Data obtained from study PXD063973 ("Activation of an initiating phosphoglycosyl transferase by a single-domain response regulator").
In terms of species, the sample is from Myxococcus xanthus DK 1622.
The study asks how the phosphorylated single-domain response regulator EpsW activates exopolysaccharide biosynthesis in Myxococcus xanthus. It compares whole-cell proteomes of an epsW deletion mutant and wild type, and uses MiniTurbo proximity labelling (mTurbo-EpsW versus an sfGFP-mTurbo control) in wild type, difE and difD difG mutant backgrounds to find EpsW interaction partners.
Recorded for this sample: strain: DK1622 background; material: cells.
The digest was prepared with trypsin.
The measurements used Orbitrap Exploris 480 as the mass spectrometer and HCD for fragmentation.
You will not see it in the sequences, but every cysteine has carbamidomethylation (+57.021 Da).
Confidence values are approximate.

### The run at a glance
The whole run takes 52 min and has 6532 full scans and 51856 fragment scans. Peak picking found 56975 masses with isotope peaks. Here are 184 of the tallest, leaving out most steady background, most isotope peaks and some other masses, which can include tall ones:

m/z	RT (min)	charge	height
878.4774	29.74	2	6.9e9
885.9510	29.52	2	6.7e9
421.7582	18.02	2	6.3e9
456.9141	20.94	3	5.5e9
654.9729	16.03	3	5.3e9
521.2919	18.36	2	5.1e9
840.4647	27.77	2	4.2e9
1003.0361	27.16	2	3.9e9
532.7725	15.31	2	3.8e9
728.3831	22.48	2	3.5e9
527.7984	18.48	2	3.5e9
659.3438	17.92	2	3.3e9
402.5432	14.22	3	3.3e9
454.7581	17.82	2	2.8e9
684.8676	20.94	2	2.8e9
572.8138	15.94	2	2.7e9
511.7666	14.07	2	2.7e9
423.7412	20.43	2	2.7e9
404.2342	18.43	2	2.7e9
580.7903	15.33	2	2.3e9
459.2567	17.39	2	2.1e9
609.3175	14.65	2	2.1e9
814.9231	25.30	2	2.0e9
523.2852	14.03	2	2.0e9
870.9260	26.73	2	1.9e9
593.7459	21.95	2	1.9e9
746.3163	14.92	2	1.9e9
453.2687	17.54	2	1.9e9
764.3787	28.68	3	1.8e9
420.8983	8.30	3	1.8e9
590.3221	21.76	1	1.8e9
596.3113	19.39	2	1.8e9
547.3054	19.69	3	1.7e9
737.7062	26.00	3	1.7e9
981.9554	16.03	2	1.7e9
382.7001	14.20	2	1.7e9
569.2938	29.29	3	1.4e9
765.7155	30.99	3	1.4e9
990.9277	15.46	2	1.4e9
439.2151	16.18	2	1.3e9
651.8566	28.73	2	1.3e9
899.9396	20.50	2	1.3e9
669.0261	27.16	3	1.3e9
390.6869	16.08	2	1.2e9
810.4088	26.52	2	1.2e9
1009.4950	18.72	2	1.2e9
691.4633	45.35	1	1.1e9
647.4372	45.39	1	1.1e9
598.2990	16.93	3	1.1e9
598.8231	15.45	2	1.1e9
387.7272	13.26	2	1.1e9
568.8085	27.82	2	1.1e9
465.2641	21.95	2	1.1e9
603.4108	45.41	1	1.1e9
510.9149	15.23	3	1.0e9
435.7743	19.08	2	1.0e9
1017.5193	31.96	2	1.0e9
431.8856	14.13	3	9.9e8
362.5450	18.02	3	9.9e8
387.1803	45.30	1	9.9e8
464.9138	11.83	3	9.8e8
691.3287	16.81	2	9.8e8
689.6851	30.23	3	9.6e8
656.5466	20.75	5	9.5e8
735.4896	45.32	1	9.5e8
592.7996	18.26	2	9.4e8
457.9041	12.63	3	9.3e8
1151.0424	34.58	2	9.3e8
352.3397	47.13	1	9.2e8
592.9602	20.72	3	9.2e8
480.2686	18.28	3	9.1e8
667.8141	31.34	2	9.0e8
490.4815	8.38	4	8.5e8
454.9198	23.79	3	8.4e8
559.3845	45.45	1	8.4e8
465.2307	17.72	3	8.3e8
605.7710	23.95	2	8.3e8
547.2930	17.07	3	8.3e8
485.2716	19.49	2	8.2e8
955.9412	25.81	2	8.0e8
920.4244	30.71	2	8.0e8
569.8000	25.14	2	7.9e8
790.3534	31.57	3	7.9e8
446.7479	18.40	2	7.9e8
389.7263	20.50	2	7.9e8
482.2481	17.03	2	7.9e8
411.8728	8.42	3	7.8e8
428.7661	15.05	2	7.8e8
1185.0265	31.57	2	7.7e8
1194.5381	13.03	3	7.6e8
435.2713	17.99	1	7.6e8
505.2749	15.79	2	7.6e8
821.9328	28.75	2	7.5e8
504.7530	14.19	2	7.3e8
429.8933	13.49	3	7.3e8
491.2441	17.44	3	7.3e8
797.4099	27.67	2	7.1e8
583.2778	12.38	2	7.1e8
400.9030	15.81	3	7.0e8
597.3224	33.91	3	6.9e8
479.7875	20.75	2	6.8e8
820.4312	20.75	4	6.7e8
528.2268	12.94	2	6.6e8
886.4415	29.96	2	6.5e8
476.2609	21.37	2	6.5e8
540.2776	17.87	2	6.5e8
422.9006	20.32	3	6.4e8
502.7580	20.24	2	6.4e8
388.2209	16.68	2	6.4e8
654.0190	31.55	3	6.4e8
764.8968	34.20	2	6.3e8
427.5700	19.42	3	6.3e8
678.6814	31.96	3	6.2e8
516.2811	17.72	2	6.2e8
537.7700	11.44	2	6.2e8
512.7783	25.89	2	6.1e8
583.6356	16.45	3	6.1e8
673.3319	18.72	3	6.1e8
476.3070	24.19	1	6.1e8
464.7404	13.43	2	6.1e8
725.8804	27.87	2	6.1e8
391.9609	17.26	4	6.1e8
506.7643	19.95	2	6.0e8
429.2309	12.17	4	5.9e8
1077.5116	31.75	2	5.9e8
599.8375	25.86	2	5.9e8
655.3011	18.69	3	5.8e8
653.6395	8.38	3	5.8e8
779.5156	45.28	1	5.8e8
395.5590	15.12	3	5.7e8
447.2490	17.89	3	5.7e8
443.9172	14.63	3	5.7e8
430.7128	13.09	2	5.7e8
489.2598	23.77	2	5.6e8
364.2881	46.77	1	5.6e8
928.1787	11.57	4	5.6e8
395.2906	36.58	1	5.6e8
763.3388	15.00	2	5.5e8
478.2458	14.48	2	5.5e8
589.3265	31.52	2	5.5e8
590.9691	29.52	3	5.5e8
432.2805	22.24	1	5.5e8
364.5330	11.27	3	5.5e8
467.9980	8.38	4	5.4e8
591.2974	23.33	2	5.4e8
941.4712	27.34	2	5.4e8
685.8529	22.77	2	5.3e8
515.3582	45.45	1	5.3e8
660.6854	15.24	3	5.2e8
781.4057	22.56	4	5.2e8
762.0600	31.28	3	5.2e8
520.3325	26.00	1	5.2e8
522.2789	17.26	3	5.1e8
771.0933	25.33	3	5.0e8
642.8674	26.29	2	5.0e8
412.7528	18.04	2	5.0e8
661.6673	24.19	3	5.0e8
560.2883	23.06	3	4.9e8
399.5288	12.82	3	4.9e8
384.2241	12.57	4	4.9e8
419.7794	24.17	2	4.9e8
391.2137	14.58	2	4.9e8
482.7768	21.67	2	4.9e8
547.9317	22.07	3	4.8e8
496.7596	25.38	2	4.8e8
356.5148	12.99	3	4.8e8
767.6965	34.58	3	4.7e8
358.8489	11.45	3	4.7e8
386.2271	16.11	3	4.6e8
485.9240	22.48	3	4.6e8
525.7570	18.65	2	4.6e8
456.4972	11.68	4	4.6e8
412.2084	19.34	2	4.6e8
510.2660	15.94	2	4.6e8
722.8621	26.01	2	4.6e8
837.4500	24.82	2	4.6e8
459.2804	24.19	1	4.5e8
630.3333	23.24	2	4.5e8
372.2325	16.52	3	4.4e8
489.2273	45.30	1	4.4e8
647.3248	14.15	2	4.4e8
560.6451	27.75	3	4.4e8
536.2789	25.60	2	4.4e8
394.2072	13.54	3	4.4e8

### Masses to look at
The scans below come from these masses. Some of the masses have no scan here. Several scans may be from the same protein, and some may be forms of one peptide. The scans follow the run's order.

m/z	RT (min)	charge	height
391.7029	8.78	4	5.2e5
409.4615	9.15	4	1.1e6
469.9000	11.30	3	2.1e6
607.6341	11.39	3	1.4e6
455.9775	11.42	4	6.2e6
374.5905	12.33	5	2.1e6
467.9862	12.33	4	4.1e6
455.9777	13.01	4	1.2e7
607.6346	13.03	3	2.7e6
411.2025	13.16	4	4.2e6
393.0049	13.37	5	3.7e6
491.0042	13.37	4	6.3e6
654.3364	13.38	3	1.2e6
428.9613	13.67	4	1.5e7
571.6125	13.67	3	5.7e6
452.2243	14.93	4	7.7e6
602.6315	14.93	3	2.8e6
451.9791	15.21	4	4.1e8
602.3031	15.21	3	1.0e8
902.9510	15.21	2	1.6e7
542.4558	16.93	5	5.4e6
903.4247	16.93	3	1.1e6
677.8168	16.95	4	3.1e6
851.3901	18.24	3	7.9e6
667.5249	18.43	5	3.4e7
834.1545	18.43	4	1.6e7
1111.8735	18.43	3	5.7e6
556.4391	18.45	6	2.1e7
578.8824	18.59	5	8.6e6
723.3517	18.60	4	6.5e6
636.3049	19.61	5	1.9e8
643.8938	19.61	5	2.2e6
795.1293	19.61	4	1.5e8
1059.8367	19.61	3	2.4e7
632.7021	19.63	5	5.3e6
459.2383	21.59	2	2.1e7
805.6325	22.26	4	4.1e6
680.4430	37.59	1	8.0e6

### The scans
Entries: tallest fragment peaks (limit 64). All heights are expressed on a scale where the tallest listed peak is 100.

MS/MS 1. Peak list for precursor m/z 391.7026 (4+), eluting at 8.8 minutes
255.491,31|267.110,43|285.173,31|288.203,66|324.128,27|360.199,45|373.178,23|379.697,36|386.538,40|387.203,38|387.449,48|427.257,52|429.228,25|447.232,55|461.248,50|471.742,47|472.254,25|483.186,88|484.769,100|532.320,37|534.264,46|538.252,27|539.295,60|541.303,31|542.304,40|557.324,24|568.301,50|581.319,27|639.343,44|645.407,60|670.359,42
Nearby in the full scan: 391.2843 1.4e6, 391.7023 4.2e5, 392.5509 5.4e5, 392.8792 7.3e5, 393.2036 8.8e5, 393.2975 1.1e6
Candidate: HESELDAHLQTKR - secure, 99%
From: NADH-quinone oxidoreductase subunit D (nuoD, Q1D8S7)
Peak assignments:
  267.110 b2+
  285.173 y7+++
  387.203 precursor-H2O++++
  387.449 precursor-NH3++++
  427.257 y7++
  483.186 b4+
  484.769 y8++
  532.320 y4+
  645.407 y5+

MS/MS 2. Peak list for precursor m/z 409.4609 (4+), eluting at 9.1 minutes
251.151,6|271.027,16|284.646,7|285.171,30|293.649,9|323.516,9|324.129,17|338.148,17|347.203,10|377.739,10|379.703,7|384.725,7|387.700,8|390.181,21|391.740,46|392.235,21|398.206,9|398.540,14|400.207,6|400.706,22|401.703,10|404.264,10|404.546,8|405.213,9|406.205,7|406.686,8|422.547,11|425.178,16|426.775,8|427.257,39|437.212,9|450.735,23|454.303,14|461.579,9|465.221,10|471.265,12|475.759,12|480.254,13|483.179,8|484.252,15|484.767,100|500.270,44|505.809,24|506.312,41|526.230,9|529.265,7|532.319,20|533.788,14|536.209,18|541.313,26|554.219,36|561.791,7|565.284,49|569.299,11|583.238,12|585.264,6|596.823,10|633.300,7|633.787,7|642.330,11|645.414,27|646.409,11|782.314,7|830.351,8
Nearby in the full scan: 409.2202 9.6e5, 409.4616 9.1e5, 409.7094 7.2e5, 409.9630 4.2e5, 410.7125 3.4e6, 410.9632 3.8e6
Against scan 1, the neutral mass is about 71.03 Da heavier. Shared peaks include that scan's y4+, y5+, y7++, y7+++ and y8++. Moved by the same mass: that scan's b2+ to 338.148 (b3+ here), b4+ to 554.219 (b5+ here).
Candidate: AHESELDAHLQTKR - secure, 99%
From: NADH-quinone oxidoreductase subunit D (nuoD, Q1D8S7)
Peak assignments:
  285.171 y7+++
  323.516 y8+++
  338.148 b3+
  391.740 y6++
  404.264 y3+
  405.213 precursor-NH3++++
  425.178 b4+
  427.257 y7++
  475.759 y8-H2O++
  484.767 y8++
  526.230 a5+
  532.319 y4+
  536.209 b5-H2O+
  541.313 y9++
  554.219 b5+
  596.823 y10-H2O++
  645.414 y5+

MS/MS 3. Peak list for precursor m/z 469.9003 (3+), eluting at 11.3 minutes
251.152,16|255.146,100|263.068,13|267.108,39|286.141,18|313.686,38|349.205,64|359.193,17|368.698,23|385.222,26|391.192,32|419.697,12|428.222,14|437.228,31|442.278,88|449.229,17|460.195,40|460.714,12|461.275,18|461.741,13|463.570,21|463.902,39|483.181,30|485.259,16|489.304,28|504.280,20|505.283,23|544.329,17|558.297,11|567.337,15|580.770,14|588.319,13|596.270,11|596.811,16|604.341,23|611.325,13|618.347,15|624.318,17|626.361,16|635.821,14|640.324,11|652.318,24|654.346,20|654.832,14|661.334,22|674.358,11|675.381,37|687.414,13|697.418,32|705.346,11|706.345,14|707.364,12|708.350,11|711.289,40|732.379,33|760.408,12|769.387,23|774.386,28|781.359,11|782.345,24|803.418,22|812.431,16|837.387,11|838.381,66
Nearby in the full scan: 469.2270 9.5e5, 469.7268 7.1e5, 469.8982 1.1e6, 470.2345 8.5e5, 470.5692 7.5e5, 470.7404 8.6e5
Against scan 1, the neutral mass is about 156.10 Da lighter. Shared peaks include scan 1's b2+ and b4+. Shifted by that mass, divided by the ion's charge: scan 1's y5+ to 489.304 (y4+ here), y7++ to 349.205 (y6++ here).
Candidate: HESELDAHLQTK - secure, 99%
From: NADH-quinone oxidoreductase subunit D (nuoD, Q1D8S7)
Peak assignments:
  267.108 b2+
  313.686 y5++
  349.205 y6++
  359.193 y3-NH3+
  460.195 b8++
  463.902 precursor-H2O+++
  483.181 b4+
  489.304 y4+
  580.770 b10++
  596.270 b5+
  626.361 y5+
  635.821 y11++
  711.289 b6+
  782.345 b7+
  812.431 y7+

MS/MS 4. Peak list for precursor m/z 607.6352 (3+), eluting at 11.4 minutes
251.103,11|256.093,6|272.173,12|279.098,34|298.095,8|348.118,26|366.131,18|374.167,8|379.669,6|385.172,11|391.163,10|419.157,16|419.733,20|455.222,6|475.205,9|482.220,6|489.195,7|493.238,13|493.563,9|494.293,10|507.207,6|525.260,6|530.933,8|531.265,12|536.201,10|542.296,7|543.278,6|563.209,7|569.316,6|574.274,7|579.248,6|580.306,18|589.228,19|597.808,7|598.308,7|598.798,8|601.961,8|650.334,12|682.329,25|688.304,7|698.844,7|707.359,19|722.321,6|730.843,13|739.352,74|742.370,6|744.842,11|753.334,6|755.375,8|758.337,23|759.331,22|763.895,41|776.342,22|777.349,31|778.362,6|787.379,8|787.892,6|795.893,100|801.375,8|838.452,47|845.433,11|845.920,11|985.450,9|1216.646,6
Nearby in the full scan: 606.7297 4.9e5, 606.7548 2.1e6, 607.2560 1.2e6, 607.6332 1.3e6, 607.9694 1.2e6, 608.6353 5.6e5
Candidate: MVINM[Oxidation]GPSHPATHGTVR - probable, 90%
From: NADH-quinone oxidoreductase subunit D (nuoD, Q1D8S7)
Peak assignments:
  419.733 y8++
  493.238 y14+++
  530.933 y15+++
  531.265 y15+++ 13C
  569.316 y5+
  580.306 y11++
  601.961 precursor-NH3+++
  650.334 y13-CH4SO++
  682.329 y13++
  730.843 y14-NH3++
  739.352 y14++
  763.895 y15-CH4SO++
  787.379 y15-NH3++
  795.893 y15++
  838.452 y8+
  845.433 y16++

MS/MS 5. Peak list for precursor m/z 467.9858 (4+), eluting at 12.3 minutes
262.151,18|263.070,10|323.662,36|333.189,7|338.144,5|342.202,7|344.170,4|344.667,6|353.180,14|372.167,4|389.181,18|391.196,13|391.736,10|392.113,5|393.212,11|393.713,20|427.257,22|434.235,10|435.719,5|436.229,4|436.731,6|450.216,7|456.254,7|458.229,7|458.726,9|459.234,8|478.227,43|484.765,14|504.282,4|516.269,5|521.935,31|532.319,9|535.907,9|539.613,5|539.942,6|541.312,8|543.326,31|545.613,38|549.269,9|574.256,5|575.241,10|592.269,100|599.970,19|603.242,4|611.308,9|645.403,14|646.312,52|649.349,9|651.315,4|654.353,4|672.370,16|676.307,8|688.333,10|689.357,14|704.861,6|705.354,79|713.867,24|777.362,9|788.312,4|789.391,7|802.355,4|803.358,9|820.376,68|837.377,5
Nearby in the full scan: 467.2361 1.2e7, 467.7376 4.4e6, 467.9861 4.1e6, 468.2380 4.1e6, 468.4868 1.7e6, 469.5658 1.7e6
Compared with scan 2, the neutral mass is about 234.10 Da heavier. Shared peaks include that scan's y4+, y5+, y6++, y7++, y8++ and y9++. Shifted by that mass: that scan's b5+ to 788.312 (b7+ here).
Candidate: AYAHESELDAHLQTKR - secure, 99%
From: NADH-quinone oxidoreductase subunit D (nuoD, Q1D8S7)
Peak assignments:
  338.144 int. AHE
  372.167 int. YAH
  391.736 y6++
  427.257 y7++
  484.765 y8++
  521.935 y13+++
  532.319 y4+
  541.312 y9++
  545.613 y14+++
  599.970 y15+++
  645.403 y5+
  649.349 y11++
  704.861 y12-H2O++
  705.354 y12-NH3++
  713.867 y12++
  788.312 b7+

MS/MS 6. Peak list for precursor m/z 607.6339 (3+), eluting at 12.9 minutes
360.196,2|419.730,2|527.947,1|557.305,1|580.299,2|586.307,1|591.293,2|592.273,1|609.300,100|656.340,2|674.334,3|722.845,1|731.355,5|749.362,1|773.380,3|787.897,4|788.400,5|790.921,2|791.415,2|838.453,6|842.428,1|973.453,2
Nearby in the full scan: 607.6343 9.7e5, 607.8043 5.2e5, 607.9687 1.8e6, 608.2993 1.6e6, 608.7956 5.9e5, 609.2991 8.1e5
The same precursor as scan 4, but 2 min later. A modification may sit on another residue here, which would move the fragments between the two sites. Shared peaks include scan 4's y8+, y8++ and y11++.
Candidate: M[Oxidation]VINMGPSHPATHGTVR - probable, 90%
From: NADH-quinone oxidoreductase subunit D (nuoD, Q1D8S7)
Peak assignments:
  360.196 b3+
  419.730 y8++
  580.299 y11++
  674.334 y13++
  722.845 y14-NH3++
  731.355 y14++
  787.897 y15++
  788.400 y15++ 13C
  838.453 y8+

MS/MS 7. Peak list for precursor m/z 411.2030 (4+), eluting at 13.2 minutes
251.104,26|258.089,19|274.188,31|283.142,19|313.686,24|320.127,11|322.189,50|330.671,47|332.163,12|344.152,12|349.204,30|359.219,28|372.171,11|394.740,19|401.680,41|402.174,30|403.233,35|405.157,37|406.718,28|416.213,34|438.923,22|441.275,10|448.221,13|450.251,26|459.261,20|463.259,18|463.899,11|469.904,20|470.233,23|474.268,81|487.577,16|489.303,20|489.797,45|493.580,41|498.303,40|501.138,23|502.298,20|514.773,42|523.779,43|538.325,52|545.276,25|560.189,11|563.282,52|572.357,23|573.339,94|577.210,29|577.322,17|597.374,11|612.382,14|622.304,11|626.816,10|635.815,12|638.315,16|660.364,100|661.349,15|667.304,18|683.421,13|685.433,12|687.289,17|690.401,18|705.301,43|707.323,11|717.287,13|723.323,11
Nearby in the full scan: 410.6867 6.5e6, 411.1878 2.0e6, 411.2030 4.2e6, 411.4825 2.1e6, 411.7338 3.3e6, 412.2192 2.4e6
Relative to scan 3, the neutral mass is about 234.10 Da heavier. Shared peaks include that scan's y4+, y5++, y6++ and y11++. Moved by the same mass: that scan's b4+ to 717.287 (b6+ here).
Candidate: YAHESELDAHLQTK - probable, 85%; else another sequence or form - outside chance, 15%
From: NADH-quinone oxidoreductase subunit D (nuoD, Q1D8S7)
Peak assignments:
  251.104 b4++
  313.686 y5++
  349.204 y6++
  372.171 b3+
  406.718 y7++
  463.259 y8++
  469.904 y12+++
  489.303 y4+
  493.580 y13+++
  626.816 y11-H2O++
  635.815 y11++
  717.287 b6+

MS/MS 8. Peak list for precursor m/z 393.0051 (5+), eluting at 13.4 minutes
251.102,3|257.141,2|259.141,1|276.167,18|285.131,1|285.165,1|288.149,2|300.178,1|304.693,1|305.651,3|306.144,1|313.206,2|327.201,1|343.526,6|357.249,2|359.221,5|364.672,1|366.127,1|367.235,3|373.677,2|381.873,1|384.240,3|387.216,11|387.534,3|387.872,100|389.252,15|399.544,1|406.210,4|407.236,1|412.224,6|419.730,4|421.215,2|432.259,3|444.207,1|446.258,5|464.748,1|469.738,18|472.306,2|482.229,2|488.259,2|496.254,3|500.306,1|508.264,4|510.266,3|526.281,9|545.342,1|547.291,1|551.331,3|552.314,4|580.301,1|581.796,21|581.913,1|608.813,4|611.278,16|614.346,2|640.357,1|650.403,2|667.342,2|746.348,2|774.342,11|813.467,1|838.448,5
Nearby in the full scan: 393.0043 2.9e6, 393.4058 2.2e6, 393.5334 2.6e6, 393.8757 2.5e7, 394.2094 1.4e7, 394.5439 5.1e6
Relative to scan 4, the neutral mass is about 140.11 Da heavier. Recurring here: scan 4's y8+, y8++ and y11++.
Candidate: RMVINMGPSHPATHGTVR - probable, 90%
From: NADH-quinone oxidoreductase subunit D (nuoD, Q1D8S7)
Peak assignments:
  285.165 y5++
  288.149 b2+
  359.221 a3+
  387.216 b3+
  406.210 y12+++
  419.730 y8++
  432.259 y4+
  472.306 a4+
  488.259 y9++
  500.306 b4+
  580.301 y11++
  608.813 y12++
  614.346 b5+
  838.448 y8+

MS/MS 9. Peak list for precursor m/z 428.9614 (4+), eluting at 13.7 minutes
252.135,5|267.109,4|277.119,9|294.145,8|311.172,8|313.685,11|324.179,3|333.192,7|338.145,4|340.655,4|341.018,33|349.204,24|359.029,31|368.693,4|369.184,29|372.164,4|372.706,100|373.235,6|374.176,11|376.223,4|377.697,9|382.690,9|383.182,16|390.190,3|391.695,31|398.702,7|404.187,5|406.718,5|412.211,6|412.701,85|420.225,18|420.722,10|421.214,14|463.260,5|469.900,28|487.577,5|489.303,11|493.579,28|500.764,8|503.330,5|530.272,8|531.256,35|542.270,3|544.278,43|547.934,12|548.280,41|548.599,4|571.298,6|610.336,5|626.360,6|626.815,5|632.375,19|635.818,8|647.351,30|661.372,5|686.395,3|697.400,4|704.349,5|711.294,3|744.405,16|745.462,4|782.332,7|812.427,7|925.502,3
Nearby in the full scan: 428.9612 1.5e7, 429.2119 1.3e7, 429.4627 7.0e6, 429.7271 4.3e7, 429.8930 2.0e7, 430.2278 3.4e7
Against scan 7, the neutral mass is about 71.03 Da heavier. Recurring here: scan 7's y4+, y5++, y6++, y7++, y8++, y11++, y12+++ and y13+++.
Candidate: AYAHESELDAHLQTK - secure, 99%
From: NADH-quinone oxidoreductase subunit D (nuoD, Q1D8S7)
Peak assignments:
  313.685 y5++
  349.204 y6++
  376.223 y3+
  406.718 y7++
  463.260 y8++
  469.900 y12+++
  489.303 y4+
  493.579 y13+++
  547.934 y14+++
  571.298 y10++
  626.360 y5+
  626.815 y11-H2O++
  635.818 y11++
  697.400 y6+
  704.349 y12++
  812.427 y7+
  925.502 y8+

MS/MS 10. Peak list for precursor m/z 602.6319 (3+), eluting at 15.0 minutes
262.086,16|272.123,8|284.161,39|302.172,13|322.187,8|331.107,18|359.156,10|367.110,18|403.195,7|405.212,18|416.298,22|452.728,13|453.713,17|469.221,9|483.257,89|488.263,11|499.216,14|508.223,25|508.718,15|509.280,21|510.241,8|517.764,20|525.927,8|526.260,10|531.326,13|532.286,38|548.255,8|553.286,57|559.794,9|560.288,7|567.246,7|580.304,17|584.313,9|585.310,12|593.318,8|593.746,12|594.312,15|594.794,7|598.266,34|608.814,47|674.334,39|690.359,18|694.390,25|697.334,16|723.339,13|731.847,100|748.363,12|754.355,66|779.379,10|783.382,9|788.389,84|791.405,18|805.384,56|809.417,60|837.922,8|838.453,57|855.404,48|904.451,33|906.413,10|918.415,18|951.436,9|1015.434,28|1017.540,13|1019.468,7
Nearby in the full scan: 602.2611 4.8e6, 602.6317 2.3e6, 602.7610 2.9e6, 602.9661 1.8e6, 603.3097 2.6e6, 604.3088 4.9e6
Relative to scan 6, the neutral mass is about 15.01 Da lighter. The peaks in common include scan 6's y8+, y11++ and y13++.
Candidate: MVIN[Deamidated]MGPSHPATHGTVR - secure, 99%
From: NADH-quinone oxidoreductase subunit D (nuoD, Q1D8S7)
Peak assignments:
  488.263 y9++
  525.927 y15+++
  526.260 y15+++ 13C
  580.304 y11++
  608.814 y12++
  674.334 y13++
  723.339 y14-NH3++
  731.847 y14++
  779.379 y15-H2O++
  788.389 y15++
  837.922 y16++
  838.453 y8+

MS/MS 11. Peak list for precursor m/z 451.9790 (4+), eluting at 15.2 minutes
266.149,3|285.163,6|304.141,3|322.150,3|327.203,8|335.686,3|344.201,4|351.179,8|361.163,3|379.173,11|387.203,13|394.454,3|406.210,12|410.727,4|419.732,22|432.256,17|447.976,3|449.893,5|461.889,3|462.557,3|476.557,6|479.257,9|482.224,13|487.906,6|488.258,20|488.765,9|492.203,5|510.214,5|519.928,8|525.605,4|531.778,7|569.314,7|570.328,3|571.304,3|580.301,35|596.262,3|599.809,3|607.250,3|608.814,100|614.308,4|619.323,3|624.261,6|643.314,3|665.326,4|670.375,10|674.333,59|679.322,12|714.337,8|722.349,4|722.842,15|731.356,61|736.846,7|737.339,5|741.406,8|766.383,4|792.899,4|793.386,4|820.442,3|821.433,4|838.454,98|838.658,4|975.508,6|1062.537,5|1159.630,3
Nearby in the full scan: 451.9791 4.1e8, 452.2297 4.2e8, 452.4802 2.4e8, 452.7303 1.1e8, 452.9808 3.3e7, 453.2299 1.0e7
Compared with scan 10, the neutral mass is about 0.99 Da lighter. Shared peaks include that scan's y8+, y9++, y11++, y12++ and y13++. Moved by the same mass, divided by the ion's charge: that scan's y14++ to 731.356, y15+++ to 525.605.
Candidate: MVINMGPSHPATHGTVR - secure, 99%
From: NADH-quinone oxidoreductase subunit D (nuoD, Q1D8S7)
Peak assignments:
  285.163 y5++
  304.141 int. PSH-H2O
  322.150 int. PSH
  327.203 int. VIN
  335.686 y6++
  344.201 b3+
  379.173 int. GPSH
  387.203 y11+++
  394.454 y15++++
  406.210 y12+++
  410.727 y8-H2O++
  419.732 y8++
  432.256 y4+
  449.893 y13+++
  479.257 y9-H2O++
  487.906 y14+++
  488.258 y9++
  525.605 y15+++
  531.778 y10++
  569.314 y5+
  571.304 y11-H2O++
  580.301 y11++
  599.809 y12-H2O++
  608.814 y12++
  665.326 y13-H2O++
  670.375 y6+
  674.333 y13++
  722.349 y14-H2O++
  722.842 y14-NH3++
  731.356 y14++
  741.406 y7+
  820.442 y8-H2O+
  821.433 y8-NH3+
  838.454 y8+
  975.508 y9+
  1062.537 y10+

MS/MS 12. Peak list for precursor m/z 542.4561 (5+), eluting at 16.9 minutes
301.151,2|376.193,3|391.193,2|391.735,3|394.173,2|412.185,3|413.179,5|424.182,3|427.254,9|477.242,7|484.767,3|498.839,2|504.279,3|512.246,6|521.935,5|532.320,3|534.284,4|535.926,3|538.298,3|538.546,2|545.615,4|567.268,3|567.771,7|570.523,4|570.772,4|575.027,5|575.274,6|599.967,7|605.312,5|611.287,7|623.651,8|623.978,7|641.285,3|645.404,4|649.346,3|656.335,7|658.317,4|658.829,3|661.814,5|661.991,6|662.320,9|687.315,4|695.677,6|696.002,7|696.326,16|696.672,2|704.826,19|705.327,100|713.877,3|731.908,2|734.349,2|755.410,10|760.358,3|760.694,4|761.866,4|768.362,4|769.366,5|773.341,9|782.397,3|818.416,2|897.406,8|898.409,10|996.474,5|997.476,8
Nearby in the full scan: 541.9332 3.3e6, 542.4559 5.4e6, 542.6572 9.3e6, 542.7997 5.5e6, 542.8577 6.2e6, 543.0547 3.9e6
Compared with scan 5, this peptide measures about 839.33 Da heavier. Shared peaks include scan 5's y6++, y7++, y8++, y11++, y12++, y13+++, y14+++ and y15+++.
Candidate: EAPNPDTDAYAHESELDAHLQTKR - secure, 99%
From: NADH-quinone oxidoreductase subunit D (nuoD, Q1D8S7)
Peak assignments:
  391.735 y6++
  394.173 b4-H2O+
  412.185 b4+
  427.254 y7++
  484.767 y8++
  521.935 y13+++
  532.320 y4+
  545.615 y14+++
  599.967 y15+++
  623.651 y16+++
  645.404 y5+
  649.346 y11++
  661.991 y17+++
  662.320 y17+++ 13C
  695.677 y18+++
  713.877 y12++
  782.397 y13++

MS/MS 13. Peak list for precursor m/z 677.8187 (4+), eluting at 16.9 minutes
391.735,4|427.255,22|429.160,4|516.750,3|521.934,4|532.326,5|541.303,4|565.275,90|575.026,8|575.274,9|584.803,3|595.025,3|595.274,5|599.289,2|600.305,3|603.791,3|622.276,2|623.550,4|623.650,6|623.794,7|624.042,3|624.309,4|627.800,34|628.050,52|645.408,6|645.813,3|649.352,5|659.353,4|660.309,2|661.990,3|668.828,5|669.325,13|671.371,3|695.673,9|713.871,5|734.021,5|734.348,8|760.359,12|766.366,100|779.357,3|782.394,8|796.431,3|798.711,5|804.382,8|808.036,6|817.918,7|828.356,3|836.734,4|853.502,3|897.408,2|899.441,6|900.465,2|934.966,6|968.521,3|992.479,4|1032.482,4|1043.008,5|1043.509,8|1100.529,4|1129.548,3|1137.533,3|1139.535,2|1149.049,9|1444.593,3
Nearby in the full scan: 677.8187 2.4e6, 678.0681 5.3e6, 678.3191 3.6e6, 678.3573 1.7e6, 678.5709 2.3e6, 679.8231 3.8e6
The same neutral mass as scan 12, in a different charge state and at about the same time. Shared peaks include scan 12's y7++, y11++, y12++, y13++, y13+++, y16+++, y17+++ and y18+++.
Candidate: EAPNPDTDAYAHESELDAHLQTKR - secure, 99%
From: NADH-quinone oxidoreductase subunit D (nuoD, Q1D8S7)
Peak assignments:
  391.735 y6++
  427.255 y7++
  429.160 int. PDTD
  521.934 y13+++
  532.326 y4+
  541.303 y9++
  623.650 y16+++
  627.800 y22++++
  628.050 y22++++ 13C
  645.408 y5+
  649.352 y11++
  661.990 y17+++
  695.673 y18+++
  713.871 y12++
  734.021 y19+++
  766.366 y20+++
  782.394 y13++
  804.382 y21+++
  817.918 y14++
  836.734 y22+++
  853.502 y7+
  899.441 y15++
  934.966 y16++
  968.521 y8+
  992.479 y17++
  1043.008 y18++
  1043.509 y18++ 13C
  1100.529 y19++
  1149.049 y20++

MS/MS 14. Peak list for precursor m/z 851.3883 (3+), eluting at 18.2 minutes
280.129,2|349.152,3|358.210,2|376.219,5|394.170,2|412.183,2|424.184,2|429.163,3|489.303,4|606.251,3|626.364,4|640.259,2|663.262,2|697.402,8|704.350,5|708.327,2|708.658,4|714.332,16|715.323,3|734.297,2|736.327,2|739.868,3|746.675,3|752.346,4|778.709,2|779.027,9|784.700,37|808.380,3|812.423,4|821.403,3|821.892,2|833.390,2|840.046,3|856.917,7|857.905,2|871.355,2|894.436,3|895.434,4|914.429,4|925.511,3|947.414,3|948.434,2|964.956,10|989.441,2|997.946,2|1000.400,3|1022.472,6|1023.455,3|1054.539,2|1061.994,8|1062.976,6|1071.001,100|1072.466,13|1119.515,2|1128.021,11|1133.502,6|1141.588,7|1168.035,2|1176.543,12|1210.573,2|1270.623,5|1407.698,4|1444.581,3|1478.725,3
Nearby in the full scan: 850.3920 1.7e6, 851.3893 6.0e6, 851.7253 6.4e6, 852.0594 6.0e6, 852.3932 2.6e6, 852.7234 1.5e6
Compared with scan 12, the neutral mass is about 156.10 Da lighter. Shared peaks include scan 12's b4+. Moved by the same mass, divided by the ion's charge: scan 12's y4+ to 376.219 (y3+ here), y5+ to 489.303 (y4+ here), y13++ to 704.350 (y12++ here).
Candidate: EAPNPDTDAYAHESELDAHLQTK - secure, 99%
From: NADH-quinone oxidoreductase subunit D (nuoD, Q1D8S7)
Peak assignments:
  280.129 b3-H2O+
  358.210 y3-H2O+
  376.219 y3+
  394.170 b4-H2O+
  412.183 b4+
  424.184 int. PNPD
  429.163 int. PDTD
  489.303 y4+
  606.251 b6-H2O+
  626.364 y5+
  640.259 int. PNPDTD
  663.262 int. PDTDAY
  697.402 y6+
  704.350 y12++
  739.868 y13++
  752.346 y20+++
  784.700 y21+++
  808.380 y22+++
  812.423 y7+
  821.403 y14++
  856.917 y15++
  914.429 y16++
  925.511 y8+
  964.956 y17++
  1022.472 y18++
  1061.994 y19-H2O++
  1071.001 y19++
  1119.515 y20-NH3++
  1128.021 y20++
  1141.588 y10+
  1168.035 y21-NH3++
  1176.543 y21++
  1270.623 y11+
  1407.698 y12+
  1478.725 y13+

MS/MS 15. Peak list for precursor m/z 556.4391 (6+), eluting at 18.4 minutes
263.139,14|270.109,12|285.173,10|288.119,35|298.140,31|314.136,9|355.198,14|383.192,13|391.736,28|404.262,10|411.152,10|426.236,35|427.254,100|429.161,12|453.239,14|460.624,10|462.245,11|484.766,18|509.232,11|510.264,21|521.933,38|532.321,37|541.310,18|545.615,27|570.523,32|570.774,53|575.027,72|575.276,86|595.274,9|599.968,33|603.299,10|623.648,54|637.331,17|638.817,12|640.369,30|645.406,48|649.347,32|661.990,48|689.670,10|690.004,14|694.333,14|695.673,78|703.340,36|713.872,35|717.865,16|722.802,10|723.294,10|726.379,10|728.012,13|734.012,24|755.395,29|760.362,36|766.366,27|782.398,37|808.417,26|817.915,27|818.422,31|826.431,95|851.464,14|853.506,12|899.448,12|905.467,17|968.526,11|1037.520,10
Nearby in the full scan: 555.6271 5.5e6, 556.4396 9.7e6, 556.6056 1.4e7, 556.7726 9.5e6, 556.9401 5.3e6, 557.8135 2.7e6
Relative to scan 13, this peptide measures about 625.35 Da heavier. Shared peaks include that scan's y13+++, y14++, y15++, y16+++, y17+++, y18+++, y19+++ and y20+++.
Candidate: ADTLKPEAPNPDTDAYAHESELDAHLQTKR - secure, 99%
From: NADH-quinone oxidoreductase subunit D (nuoD, Q1D8S7)
Peak assignments:
  270.109 b3-H2O+
  285.173 y7+++
  288.119 b3+
  298.140 int. PEA
  314.136 int. PDT
  355.198 int. KPE
  383.192 b4-H2O+
  391.736 y6++
  404.262 y3+
  426.236 int. KPEA
  427.254 y7++
  429.161 int. PDTD
  453.239 b9-H2O++
  462.245 b9++
  484.766 y8++
  509.232 int. PEAPN
  510.264 b10-H2O++
  521.933 y13+++
  532.321 y4+
  541.310 y9++
  545.615 y14+++
  599.968 y15+++
  623.648 y16+++
  645.406 y5+
  649.347 y11++
  661.990 y17+++
  695.673 y18+++
  713.872 y12++
  734.012 y19+++
  755.395 b7+
  766.366 y20+++
  782.398 y13++
  808.417 b8-H2O+
  817.915 y14++
  818.422 y14++ 13C
  826.431 b8+
  853.506 y7+
  899.448 y15++
  905.467 b9-H2O+
  968.526 y8+
  1037.520 b10+

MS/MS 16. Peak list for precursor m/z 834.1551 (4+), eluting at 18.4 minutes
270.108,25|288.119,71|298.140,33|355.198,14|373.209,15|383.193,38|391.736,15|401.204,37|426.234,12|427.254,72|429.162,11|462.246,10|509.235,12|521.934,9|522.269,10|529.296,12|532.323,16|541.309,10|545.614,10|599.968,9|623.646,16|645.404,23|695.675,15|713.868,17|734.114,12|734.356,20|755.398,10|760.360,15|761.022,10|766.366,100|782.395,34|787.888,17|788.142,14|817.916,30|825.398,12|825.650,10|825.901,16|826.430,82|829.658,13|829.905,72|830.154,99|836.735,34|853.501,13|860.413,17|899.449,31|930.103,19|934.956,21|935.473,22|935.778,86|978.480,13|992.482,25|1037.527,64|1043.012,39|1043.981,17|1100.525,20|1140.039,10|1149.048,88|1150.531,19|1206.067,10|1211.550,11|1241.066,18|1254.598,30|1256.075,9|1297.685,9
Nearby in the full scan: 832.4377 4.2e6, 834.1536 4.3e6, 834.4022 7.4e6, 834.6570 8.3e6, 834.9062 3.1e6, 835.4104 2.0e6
The same neutral mass as scan 15, at another charge and at about the same time. The peaks in common include that scan's y13+++, y14++, y14+++, y15++, y15+++, y16+++, y18+++ and y20+++.
Candidate: ADTLKPEAPNPDTDAYAHESELDAHLQTKR - secure, 99%
From: NADH-quinone oxidoreductase subunit D (nuoD, Q1D8S7)
Peak assignments:
  270.108 b3-H2O+
  288.119 b3+
  298.140 int. PEA
  355.198 int. KPE
  373.209 a4+
  383.193 b4-H2O+
  391.736 y6++
  401.204 b4+
  426.234 int. KPEA
  427.254 y7++
  429.162 int. PDTD
  462.246 b9++
  509.235 int. PEAPN
  521.934 y13+++
  522.269 y13+++ 13C
  529.296 b5+
  532.323 y4+
  541.309 y9++
  545.614 y14+++
  599.968 y15+++
  623.646 y16+++
  645.404 y5+
  695.675 y18+++
  713.868 y12++
  755.398 b7+
  760.360 b15-NH3++
  766.366 y20+++
  782.395 y13++
  817.916 y14++
  826.430 b8+
  829.658 precursor-H2O++++
  829.905 precursor-NH3++++
  830.154 precursor-NH3++++ 13C
  836.735 y22+++
  853.501 y7+
  860.413 y23+++
  899.449 y15++
  934.956 y16++
  935.778 y25+++
  978.480 y26+++
  992.482 y17++
  1037.527 b10+
  1043.012 y18++
  1100.525 y19++
  1140.039 y20-H2O++
  1149.048 y20++
  1206.067 y21++
  1241.066 b23++
  1254.598 y22++
  1297.685 y11+

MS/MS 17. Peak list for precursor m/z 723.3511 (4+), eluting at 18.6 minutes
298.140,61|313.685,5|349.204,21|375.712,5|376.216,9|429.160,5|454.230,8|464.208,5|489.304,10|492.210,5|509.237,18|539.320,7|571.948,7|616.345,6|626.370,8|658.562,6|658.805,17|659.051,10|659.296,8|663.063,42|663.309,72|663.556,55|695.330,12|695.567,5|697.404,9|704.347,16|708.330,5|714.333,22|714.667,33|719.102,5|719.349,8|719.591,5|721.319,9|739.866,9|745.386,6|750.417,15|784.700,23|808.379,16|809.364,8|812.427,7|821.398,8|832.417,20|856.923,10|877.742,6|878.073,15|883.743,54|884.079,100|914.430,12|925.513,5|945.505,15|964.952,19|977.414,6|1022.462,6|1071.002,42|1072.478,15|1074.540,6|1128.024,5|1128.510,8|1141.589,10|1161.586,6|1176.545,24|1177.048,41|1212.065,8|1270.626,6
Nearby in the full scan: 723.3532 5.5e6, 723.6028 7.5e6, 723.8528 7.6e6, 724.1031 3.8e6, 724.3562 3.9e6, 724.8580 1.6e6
Against scan 14, the neutral mass is about 338.23 Da heavier. Recurring here: that scan's y16++, y17++, y18++, y19++, y20++, y21++, y21+++ and y22+++. Shifted by that mass: that scan's b4+ to 750.417 (b7+ here).
Candidate: LKPEAPNPDTDAYAHESELDAHLQTK - secure, 99%
From: NADH-quinone oxidoreductase subunit D (nuoD, Q1D8S7)
Peak assignments:
  298.140 int. PEA
  313.685 y5++
  349.204 y6++
  375.712 b7++
  376.216 y3+
  429.160 int. PDTD
  489.304 y4+
  509.237 int. PEAPN
  539.320 b5+
  626.370 y5+
  663.063 y24++++
  663.309 y24++++ 13C
  663.556 y24++++ 13C2
  697.404 y6+
  704.347 y12++
  714.333 y19+++
  714.667 y19+++ 13C
  719.102 precursor-NH3++++
  719.349 precursor-NH3++++ 13C
  739.866 y13++
  750.417 b7+
  784.700 y21+++
  808.379 y22+++
  812.427 y7+
  821.398 y14++
  856.923 y15++
  883.743 y24+++
  884.079 y24+++ 13C
  914.430 y16++
  925.513 y8+
  964.952 y17++
  1022.462 y18++
  1071.002 y19++
  1128.024 y20++
  1141.589 y10+
  1176.545 y21++
  1177.048 y21++ 13C
  1212.065 y22++
  1270.626 y11+

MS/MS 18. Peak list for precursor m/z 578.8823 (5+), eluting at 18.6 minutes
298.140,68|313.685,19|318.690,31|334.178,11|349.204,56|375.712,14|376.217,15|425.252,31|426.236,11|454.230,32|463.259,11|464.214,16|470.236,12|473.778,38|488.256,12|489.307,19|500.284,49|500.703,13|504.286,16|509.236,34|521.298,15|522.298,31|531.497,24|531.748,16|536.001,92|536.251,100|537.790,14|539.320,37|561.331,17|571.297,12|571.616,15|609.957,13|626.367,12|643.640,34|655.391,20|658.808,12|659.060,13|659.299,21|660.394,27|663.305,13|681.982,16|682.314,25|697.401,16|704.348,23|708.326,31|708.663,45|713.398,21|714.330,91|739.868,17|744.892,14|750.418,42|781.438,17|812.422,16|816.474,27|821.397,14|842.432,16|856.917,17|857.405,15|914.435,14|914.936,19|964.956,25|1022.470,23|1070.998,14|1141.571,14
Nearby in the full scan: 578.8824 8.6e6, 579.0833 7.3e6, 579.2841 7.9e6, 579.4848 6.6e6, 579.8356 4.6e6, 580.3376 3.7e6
The same neutral mass as scan 17, at another charge and at about the same time. The peaks in common include scan 17's y13++, y14++, y15++, y16++, y17++, y18++, y19++ and y19+++.
Candidate: LKPEAPNPDTDAYAHESELDAHLQTK - secure, 99%
From: NADH-quinone oxidoreductase subunit D (nuoD, Q1D8S7)
Peak assignments:
  298.140 int. PEA
  313.685 y5++
  318.690 b6++
  349.204 y6++
  375.712 b7++
  376.217 y3+
  426.236 int. KPEA
  463.259 y8++
  489.307 y4+
  509.236 int. PEAPN
  522.298 b5-NH3+
  539.320 b5+
  571.297 y10++
  571.616 y15+++
  609.957 y16+++
  626.367 y5+
  643.640 y17+++
  681.982 y18+++
  682.314 y18+++ 13C
  697.401 y6+
  704.348 y12++
  714.330 y19+++
  739.868 y13++
  750.418 b7+
  812.422 y7+
  821.397 y14++
  856.917 y15++
  914.435 y16++
  914.936 y16++ 13C
  964.956 y17++
  1022.470 y18++
  1070.998 y19++

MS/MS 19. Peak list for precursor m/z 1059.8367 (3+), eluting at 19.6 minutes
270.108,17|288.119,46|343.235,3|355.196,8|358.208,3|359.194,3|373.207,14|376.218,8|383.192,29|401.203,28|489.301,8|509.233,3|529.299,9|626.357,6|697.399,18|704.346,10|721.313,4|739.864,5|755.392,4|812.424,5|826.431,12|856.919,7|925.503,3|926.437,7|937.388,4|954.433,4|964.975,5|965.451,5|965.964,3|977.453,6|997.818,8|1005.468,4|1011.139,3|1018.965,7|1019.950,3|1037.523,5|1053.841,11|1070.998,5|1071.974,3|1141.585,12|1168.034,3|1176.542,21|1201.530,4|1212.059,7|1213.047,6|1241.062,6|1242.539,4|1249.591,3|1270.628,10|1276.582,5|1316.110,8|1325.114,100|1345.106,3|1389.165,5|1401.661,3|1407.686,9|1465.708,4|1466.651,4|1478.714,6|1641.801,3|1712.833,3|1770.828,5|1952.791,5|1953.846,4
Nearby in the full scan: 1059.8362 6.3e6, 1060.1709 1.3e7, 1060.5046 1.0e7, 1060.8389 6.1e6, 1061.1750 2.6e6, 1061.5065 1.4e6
Against scan 15, this peptide measures about 156.10 Da lighter. Shared peaks include that scan's b3+, b7+, b8+ and b10+. Shifted by that mass, divided by the ion's charge: scan 15's y4+ to 376.218 (y3+ here), y5+ to 489.301 (y4+ here), y7+ to 697.399 (y6+ here), y8+ to 812.424 (y7+ here), y13++ to 704.346 (y12++ here).
Candidate: ADTLKPEAPNPDTDAYAHESELDAHLQTK - secure, 99%
From: NADH-quinone oxidoreductase subunit D (nuoD, Q1D8S7)
Peak assignments:
  270.108 b3-H2O+
  288.119 b3+
  343.235 int. TLK
  355.196 int. KPE
  358.208 y3-H2O+
  359.194 y3-NH3+
  373.207 a4+
  376.218 y3+
  383.192 b4-H2O+
  401.203 b4+
  489.301 y4+
  509.233 int. PEAPN
  529.299 b5+
  626.357 b6+
  697.399 y6+
  704.346 y12++
  739.864 y13++
  755.392 b7+
  812.424 y7+
  826.431 b8+
  856.919 y15++
  925.503 y8+
  954.433 b18++
  997.818 y27+++
  1018.965 b19++
  1037.523 b10+
  1053.841 precursor-H2O+++
  1070.998 y19++
  1141.585 y10+
  1168.034 y21-NH3++
  1176.542 y21++
  1212.059 y22++
  1241.062 b23++
  1249.591 b12+
  1270.628 y11+
  1276.582 b24++
  1316.110 y24-H2O++
  1325.114 y24++
  1345.106 b25++
  1389.165 y25++
  1401.661 b26++
  1407.686 y12+
  1465.708 b14+
  1478.714 y13+
  1641.801 y14+
  1712.833 y15+
  1770.828 b17+

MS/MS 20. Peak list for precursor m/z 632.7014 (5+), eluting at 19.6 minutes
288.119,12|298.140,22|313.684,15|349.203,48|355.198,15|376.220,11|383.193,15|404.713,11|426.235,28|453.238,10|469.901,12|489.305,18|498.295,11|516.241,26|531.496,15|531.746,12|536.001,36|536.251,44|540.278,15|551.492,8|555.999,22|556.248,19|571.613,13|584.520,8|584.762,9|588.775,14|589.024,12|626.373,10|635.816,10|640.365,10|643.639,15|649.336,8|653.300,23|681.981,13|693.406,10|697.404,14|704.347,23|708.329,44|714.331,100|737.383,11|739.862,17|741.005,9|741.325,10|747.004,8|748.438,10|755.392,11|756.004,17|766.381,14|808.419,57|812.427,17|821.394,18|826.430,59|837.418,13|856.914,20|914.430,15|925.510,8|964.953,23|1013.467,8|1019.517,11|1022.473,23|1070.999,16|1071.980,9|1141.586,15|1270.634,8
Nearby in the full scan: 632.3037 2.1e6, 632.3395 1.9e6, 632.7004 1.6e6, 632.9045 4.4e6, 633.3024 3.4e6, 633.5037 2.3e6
Candidate: unidentified

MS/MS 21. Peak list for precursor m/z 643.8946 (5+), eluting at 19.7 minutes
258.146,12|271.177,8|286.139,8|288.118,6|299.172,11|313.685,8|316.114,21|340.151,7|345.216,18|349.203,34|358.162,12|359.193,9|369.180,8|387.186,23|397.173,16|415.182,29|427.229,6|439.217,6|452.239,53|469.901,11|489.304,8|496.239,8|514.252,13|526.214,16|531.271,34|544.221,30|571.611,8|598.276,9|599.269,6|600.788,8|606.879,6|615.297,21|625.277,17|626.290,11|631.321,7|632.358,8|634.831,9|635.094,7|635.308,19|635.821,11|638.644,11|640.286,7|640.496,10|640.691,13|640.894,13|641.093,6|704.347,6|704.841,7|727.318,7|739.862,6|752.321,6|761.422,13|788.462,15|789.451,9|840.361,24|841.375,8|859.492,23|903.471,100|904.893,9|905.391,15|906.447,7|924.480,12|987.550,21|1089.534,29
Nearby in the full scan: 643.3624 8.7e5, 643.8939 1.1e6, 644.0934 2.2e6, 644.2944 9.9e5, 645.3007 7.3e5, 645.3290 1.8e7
Candidate: ADTLKPEAPNPDTDAYAHESELDAHLQTK with a calcium ion in place of two protons (+37.947 Da); the site is not settled - uncertain, 40%; else another sequence or form - uncertain, 60%
From: NADH-quinone oxidoreductase subunit D (nuoD, Q1D8S7), if the peptide is right
Peak assignments:
  288.118 b3+
  313.685 y5++
  349.203 y6++
  359.193 y3-NH3+
  397.173 b7++
  469.901 y12+++
  489.304 y4+
  571.611 y15+++
  635.821 y11++
  640.286 precursor-H2O^5
  640.496 precursor-NH3^5
  640.691 precursor-NH3^5 13C
  640.894 precursor-NH3^5 13C2
  641.093 precursor-NH3^5 13C3
  704.347 y12++
  739.862 y13++
  752.321 b14++
  840.361 b23+++
  904.893 b17++
  905.391 b17++ 13C

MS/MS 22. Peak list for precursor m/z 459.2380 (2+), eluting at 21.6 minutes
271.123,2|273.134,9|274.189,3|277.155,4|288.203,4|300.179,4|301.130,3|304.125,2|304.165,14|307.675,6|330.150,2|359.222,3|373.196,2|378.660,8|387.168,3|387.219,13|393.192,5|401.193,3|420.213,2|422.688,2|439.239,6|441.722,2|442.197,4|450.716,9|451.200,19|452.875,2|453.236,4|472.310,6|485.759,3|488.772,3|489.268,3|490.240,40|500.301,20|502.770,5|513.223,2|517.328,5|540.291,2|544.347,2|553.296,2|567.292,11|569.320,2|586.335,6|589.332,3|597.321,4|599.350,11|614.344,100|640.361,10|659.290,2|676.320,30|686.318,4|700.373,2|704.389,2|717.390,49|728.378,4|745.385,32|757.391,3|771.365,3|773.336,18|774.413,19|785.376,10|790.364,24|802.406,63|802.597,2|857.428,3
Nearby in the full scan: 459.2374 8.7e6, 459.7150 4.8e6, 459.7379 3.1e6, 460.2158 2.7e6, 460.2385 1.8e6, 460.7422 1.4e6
Compared with scan 8, this peptide measures about 1043.53 Da lighter. Recurring here: that scan's b3+, b4+ and b5+.
Candidate: RMVINMGP - probable, 90%
From: NADH-quinone oxidoreductase subunit D (nuoD, Q1D8S7)
Peak assignments:
  271.123 b2-NH3+
  307.675 b5++
  359.222 a3+
  373.196 b6++
  387.219 b3+
  393.192 b7-NH3++
  472.310 a4+
  500.301 b4+
  597.321 b5-NH3+
  614.344 b5+
  717.390 a6+
  745.385 b6+
  774.413 a7+
  785.376 b7-NH3+
  802.406 b7+

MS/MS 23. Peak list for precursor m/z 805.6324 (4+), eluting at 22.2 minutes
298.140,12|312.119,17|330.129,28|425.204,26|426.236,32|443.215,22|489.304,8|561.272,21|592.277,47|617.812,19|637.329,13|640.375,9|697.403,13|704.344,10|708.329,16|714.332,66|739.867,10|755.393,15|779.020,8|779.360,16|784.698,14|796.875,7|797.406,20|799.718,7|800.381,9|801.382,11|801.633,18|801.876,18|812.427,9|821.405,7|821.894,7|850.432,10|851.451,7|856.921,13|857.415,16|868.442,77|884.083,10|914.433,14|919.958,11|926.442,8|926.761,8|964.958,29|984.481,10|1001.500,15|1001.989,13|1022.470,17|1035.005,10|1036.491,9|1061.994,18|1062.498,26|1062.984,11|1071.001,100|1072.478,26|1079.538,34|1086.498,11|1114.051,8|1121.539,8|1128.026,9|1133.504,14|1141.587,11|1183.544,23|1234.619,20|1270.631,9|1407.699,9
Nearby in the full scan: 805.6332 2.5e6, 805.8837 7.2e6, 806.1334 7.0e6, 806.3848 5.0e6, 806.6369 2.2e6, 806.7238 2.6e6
Relative to scan 19, this peptide measures about 42.01 Da heavier. The peaks in common include scan 19's y7+, y10+, y11+, y12+, y12++, y13++, y15++ and y19++. Moved by the same mass: scan 19's b3+ to 330.129, b4+ to 443.215, b7+ to 797.406, b8+ to 868.442, b10+ to 1079.538.
Candidate: [Acetyl]-ADTLKPEAPNPDTDAYAHESELDAHLQTK - secure, 99%
From: NADH-quinone oxidoreductase subunit D (nuoD, Q1D8S7)
Peak assignments:
  298.140 int. PEA
  312.119 b3-H2O+
  330.129 b3+
  425.204 b4-H2O+
  426.236 int. KPEA
  443.215 b4+
  489.304 y4+
  697.403 y6+
  704.344 y12++
  714.332 y19+++
  739.867 y13++
  784.698 y21+++
  797.406 b7+
  801.382 precursor-NH3++++
  801.633 precursor-NH3++++ 13C
  812.427 y7+
  821.405 y14++
  850.432 b8-H2O+
  856.921 y15++
  857.415 y15++ 13C
  868.442 b8+
  914.433 y16++
  926.442 y25+++
  964.958 y17++
  1022.470 y18++
  1061.994 y19-H2O++
  1062.498 y19-H2O++ 13C
  1071.001 y19++
  1079.538 b10+
  1128.026 y20++
  1141.587 y10+
  1270.631 y11+
  1407.699 y12+

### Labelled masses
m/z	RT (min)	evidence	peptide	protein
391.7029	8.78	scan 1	HESELDAHLQTKR	nuoD
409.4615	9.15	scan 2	AHESELDAHLQTKR	nuoD
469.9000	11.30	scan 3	HESELDAHLQTK	nuoD
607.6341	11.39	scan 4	MVINM[Oxidation]GPSHPATHGTVR	nuoD
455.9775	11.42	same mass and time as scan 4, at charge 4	MVINM[Oxidation]GPSHPATHGTVR	nuoD
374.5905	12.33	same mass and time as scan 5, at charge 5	AYAHESELDAHLQTKR	nuoD
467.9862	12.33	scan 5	AYAHESELDAHLQTKR	nuoD
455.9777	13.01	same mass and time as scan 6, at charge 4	M[Oxidation]VINMGPSHPATHGTVR	nuoD
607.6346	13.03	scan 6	M[Oxidation]VINMGPSHPATHGTVR	nuoD
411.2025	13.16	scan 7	YAHESELDAHLQTK	nuoD
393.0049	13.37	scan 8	RMVINMGPSHPATHGTVR	nuoD
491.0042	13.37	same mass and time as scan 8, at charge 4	RMVINMGPSHPATHGTVR	nuoD
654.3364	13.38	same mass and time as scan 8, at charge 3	RMVINMGPSHPATHGTVR	nuoD
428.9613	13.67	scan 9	AYAHESELDAHLQTK	nuoD
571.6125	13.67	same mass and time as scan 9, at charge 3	AYAHESELDAHLQTK	nuoD
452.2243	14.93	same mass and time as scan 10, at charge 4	MVIN[Deamidated]MGPSHPATHGTVR	nuoD
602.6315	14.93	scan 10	MVIN[Deamidated]MGPSHPATHGTVR	nuoD
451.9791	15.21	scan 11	MVINMGPSHPATHGTVR	nuoD
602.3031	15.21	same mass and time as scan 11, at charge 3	MVINMGPSHPATHGTVR	nuoD
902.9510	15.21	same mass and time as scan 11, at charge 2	MVINMGPSHPATHGTVR	nuoD
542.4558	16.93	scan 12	EAPNPDTDAYAHESELDAHLQTKR	nuoD
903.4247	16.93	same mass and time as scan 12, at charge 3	EAPNPDTDAYAHESELDAHLQTKR	nuoD
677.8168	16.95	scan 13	EAPNPDTDAYAHESELDAHLQTKR	nuoD
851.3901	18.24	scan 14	EAPNPDTDAYAHESELDAHLQTK	nuoD
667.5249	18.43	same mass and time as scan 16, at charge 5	ADTLKPEAPNPDTDAYAHESELDAHLQTKR	nuoD
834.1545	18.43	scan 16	ADTLKPEAPNPDTDAYAHESELDAHLQTKR	nuoD
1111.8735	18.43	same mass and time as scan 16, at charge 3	ADTLKPEAPNPDTDAYAHESELDAHLQTKR	nuoD
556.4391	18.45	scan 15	ADTLKPEAPNPDTDAYAHESELDAHLQTKR	nuoD
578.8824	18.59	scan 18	LKPEAPNPDTDAYAHESELDAHLQTK	nuoD
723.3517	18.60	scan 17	LKPEAPNPDTDAYAHESELDAHLQTK	nuoD
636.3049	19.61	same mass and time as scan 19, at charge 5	ADTLKPEAPNPDTDAYAHESELDAHLQTK	nuoD
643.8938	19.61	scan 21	ADTLKPEAPNPDTDAYAHESELDAHLQTK, carrying a calcium ion in place of two protons (+37.947 Da) at an undetermined site (only a guess)	nuoD, if the peptide is right
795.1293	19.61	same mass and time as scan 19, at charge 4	ADTLKPEAPNPDTDAYAHESELDAHLQTK	nuoD
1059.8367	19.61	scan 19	ADTLKPEAPNPDTDAYAHESELDAHLQTK	nuoD
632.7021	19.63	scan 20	unknown	-
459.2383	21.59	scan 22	RMVINMGP	nuoD
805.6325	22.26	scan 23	[Acetyl]-ADTLKPEAPNPDTDAYAHESELDAHLQTK	nuoD
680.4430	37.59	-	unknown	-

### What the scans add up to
- Scans 1, 2, 3, 4, 5, 6, 7, 8, 9, 10, 11, 12, 13, 14, 15, 16, 17, 18, 19, 22 and 23: 14 peptides of NADH-quinone oxidoreductase subunit D (nuoD, Q1D8S7). These scans cover residues 2-48 of its 415 residues. Scan 21 may belong here too.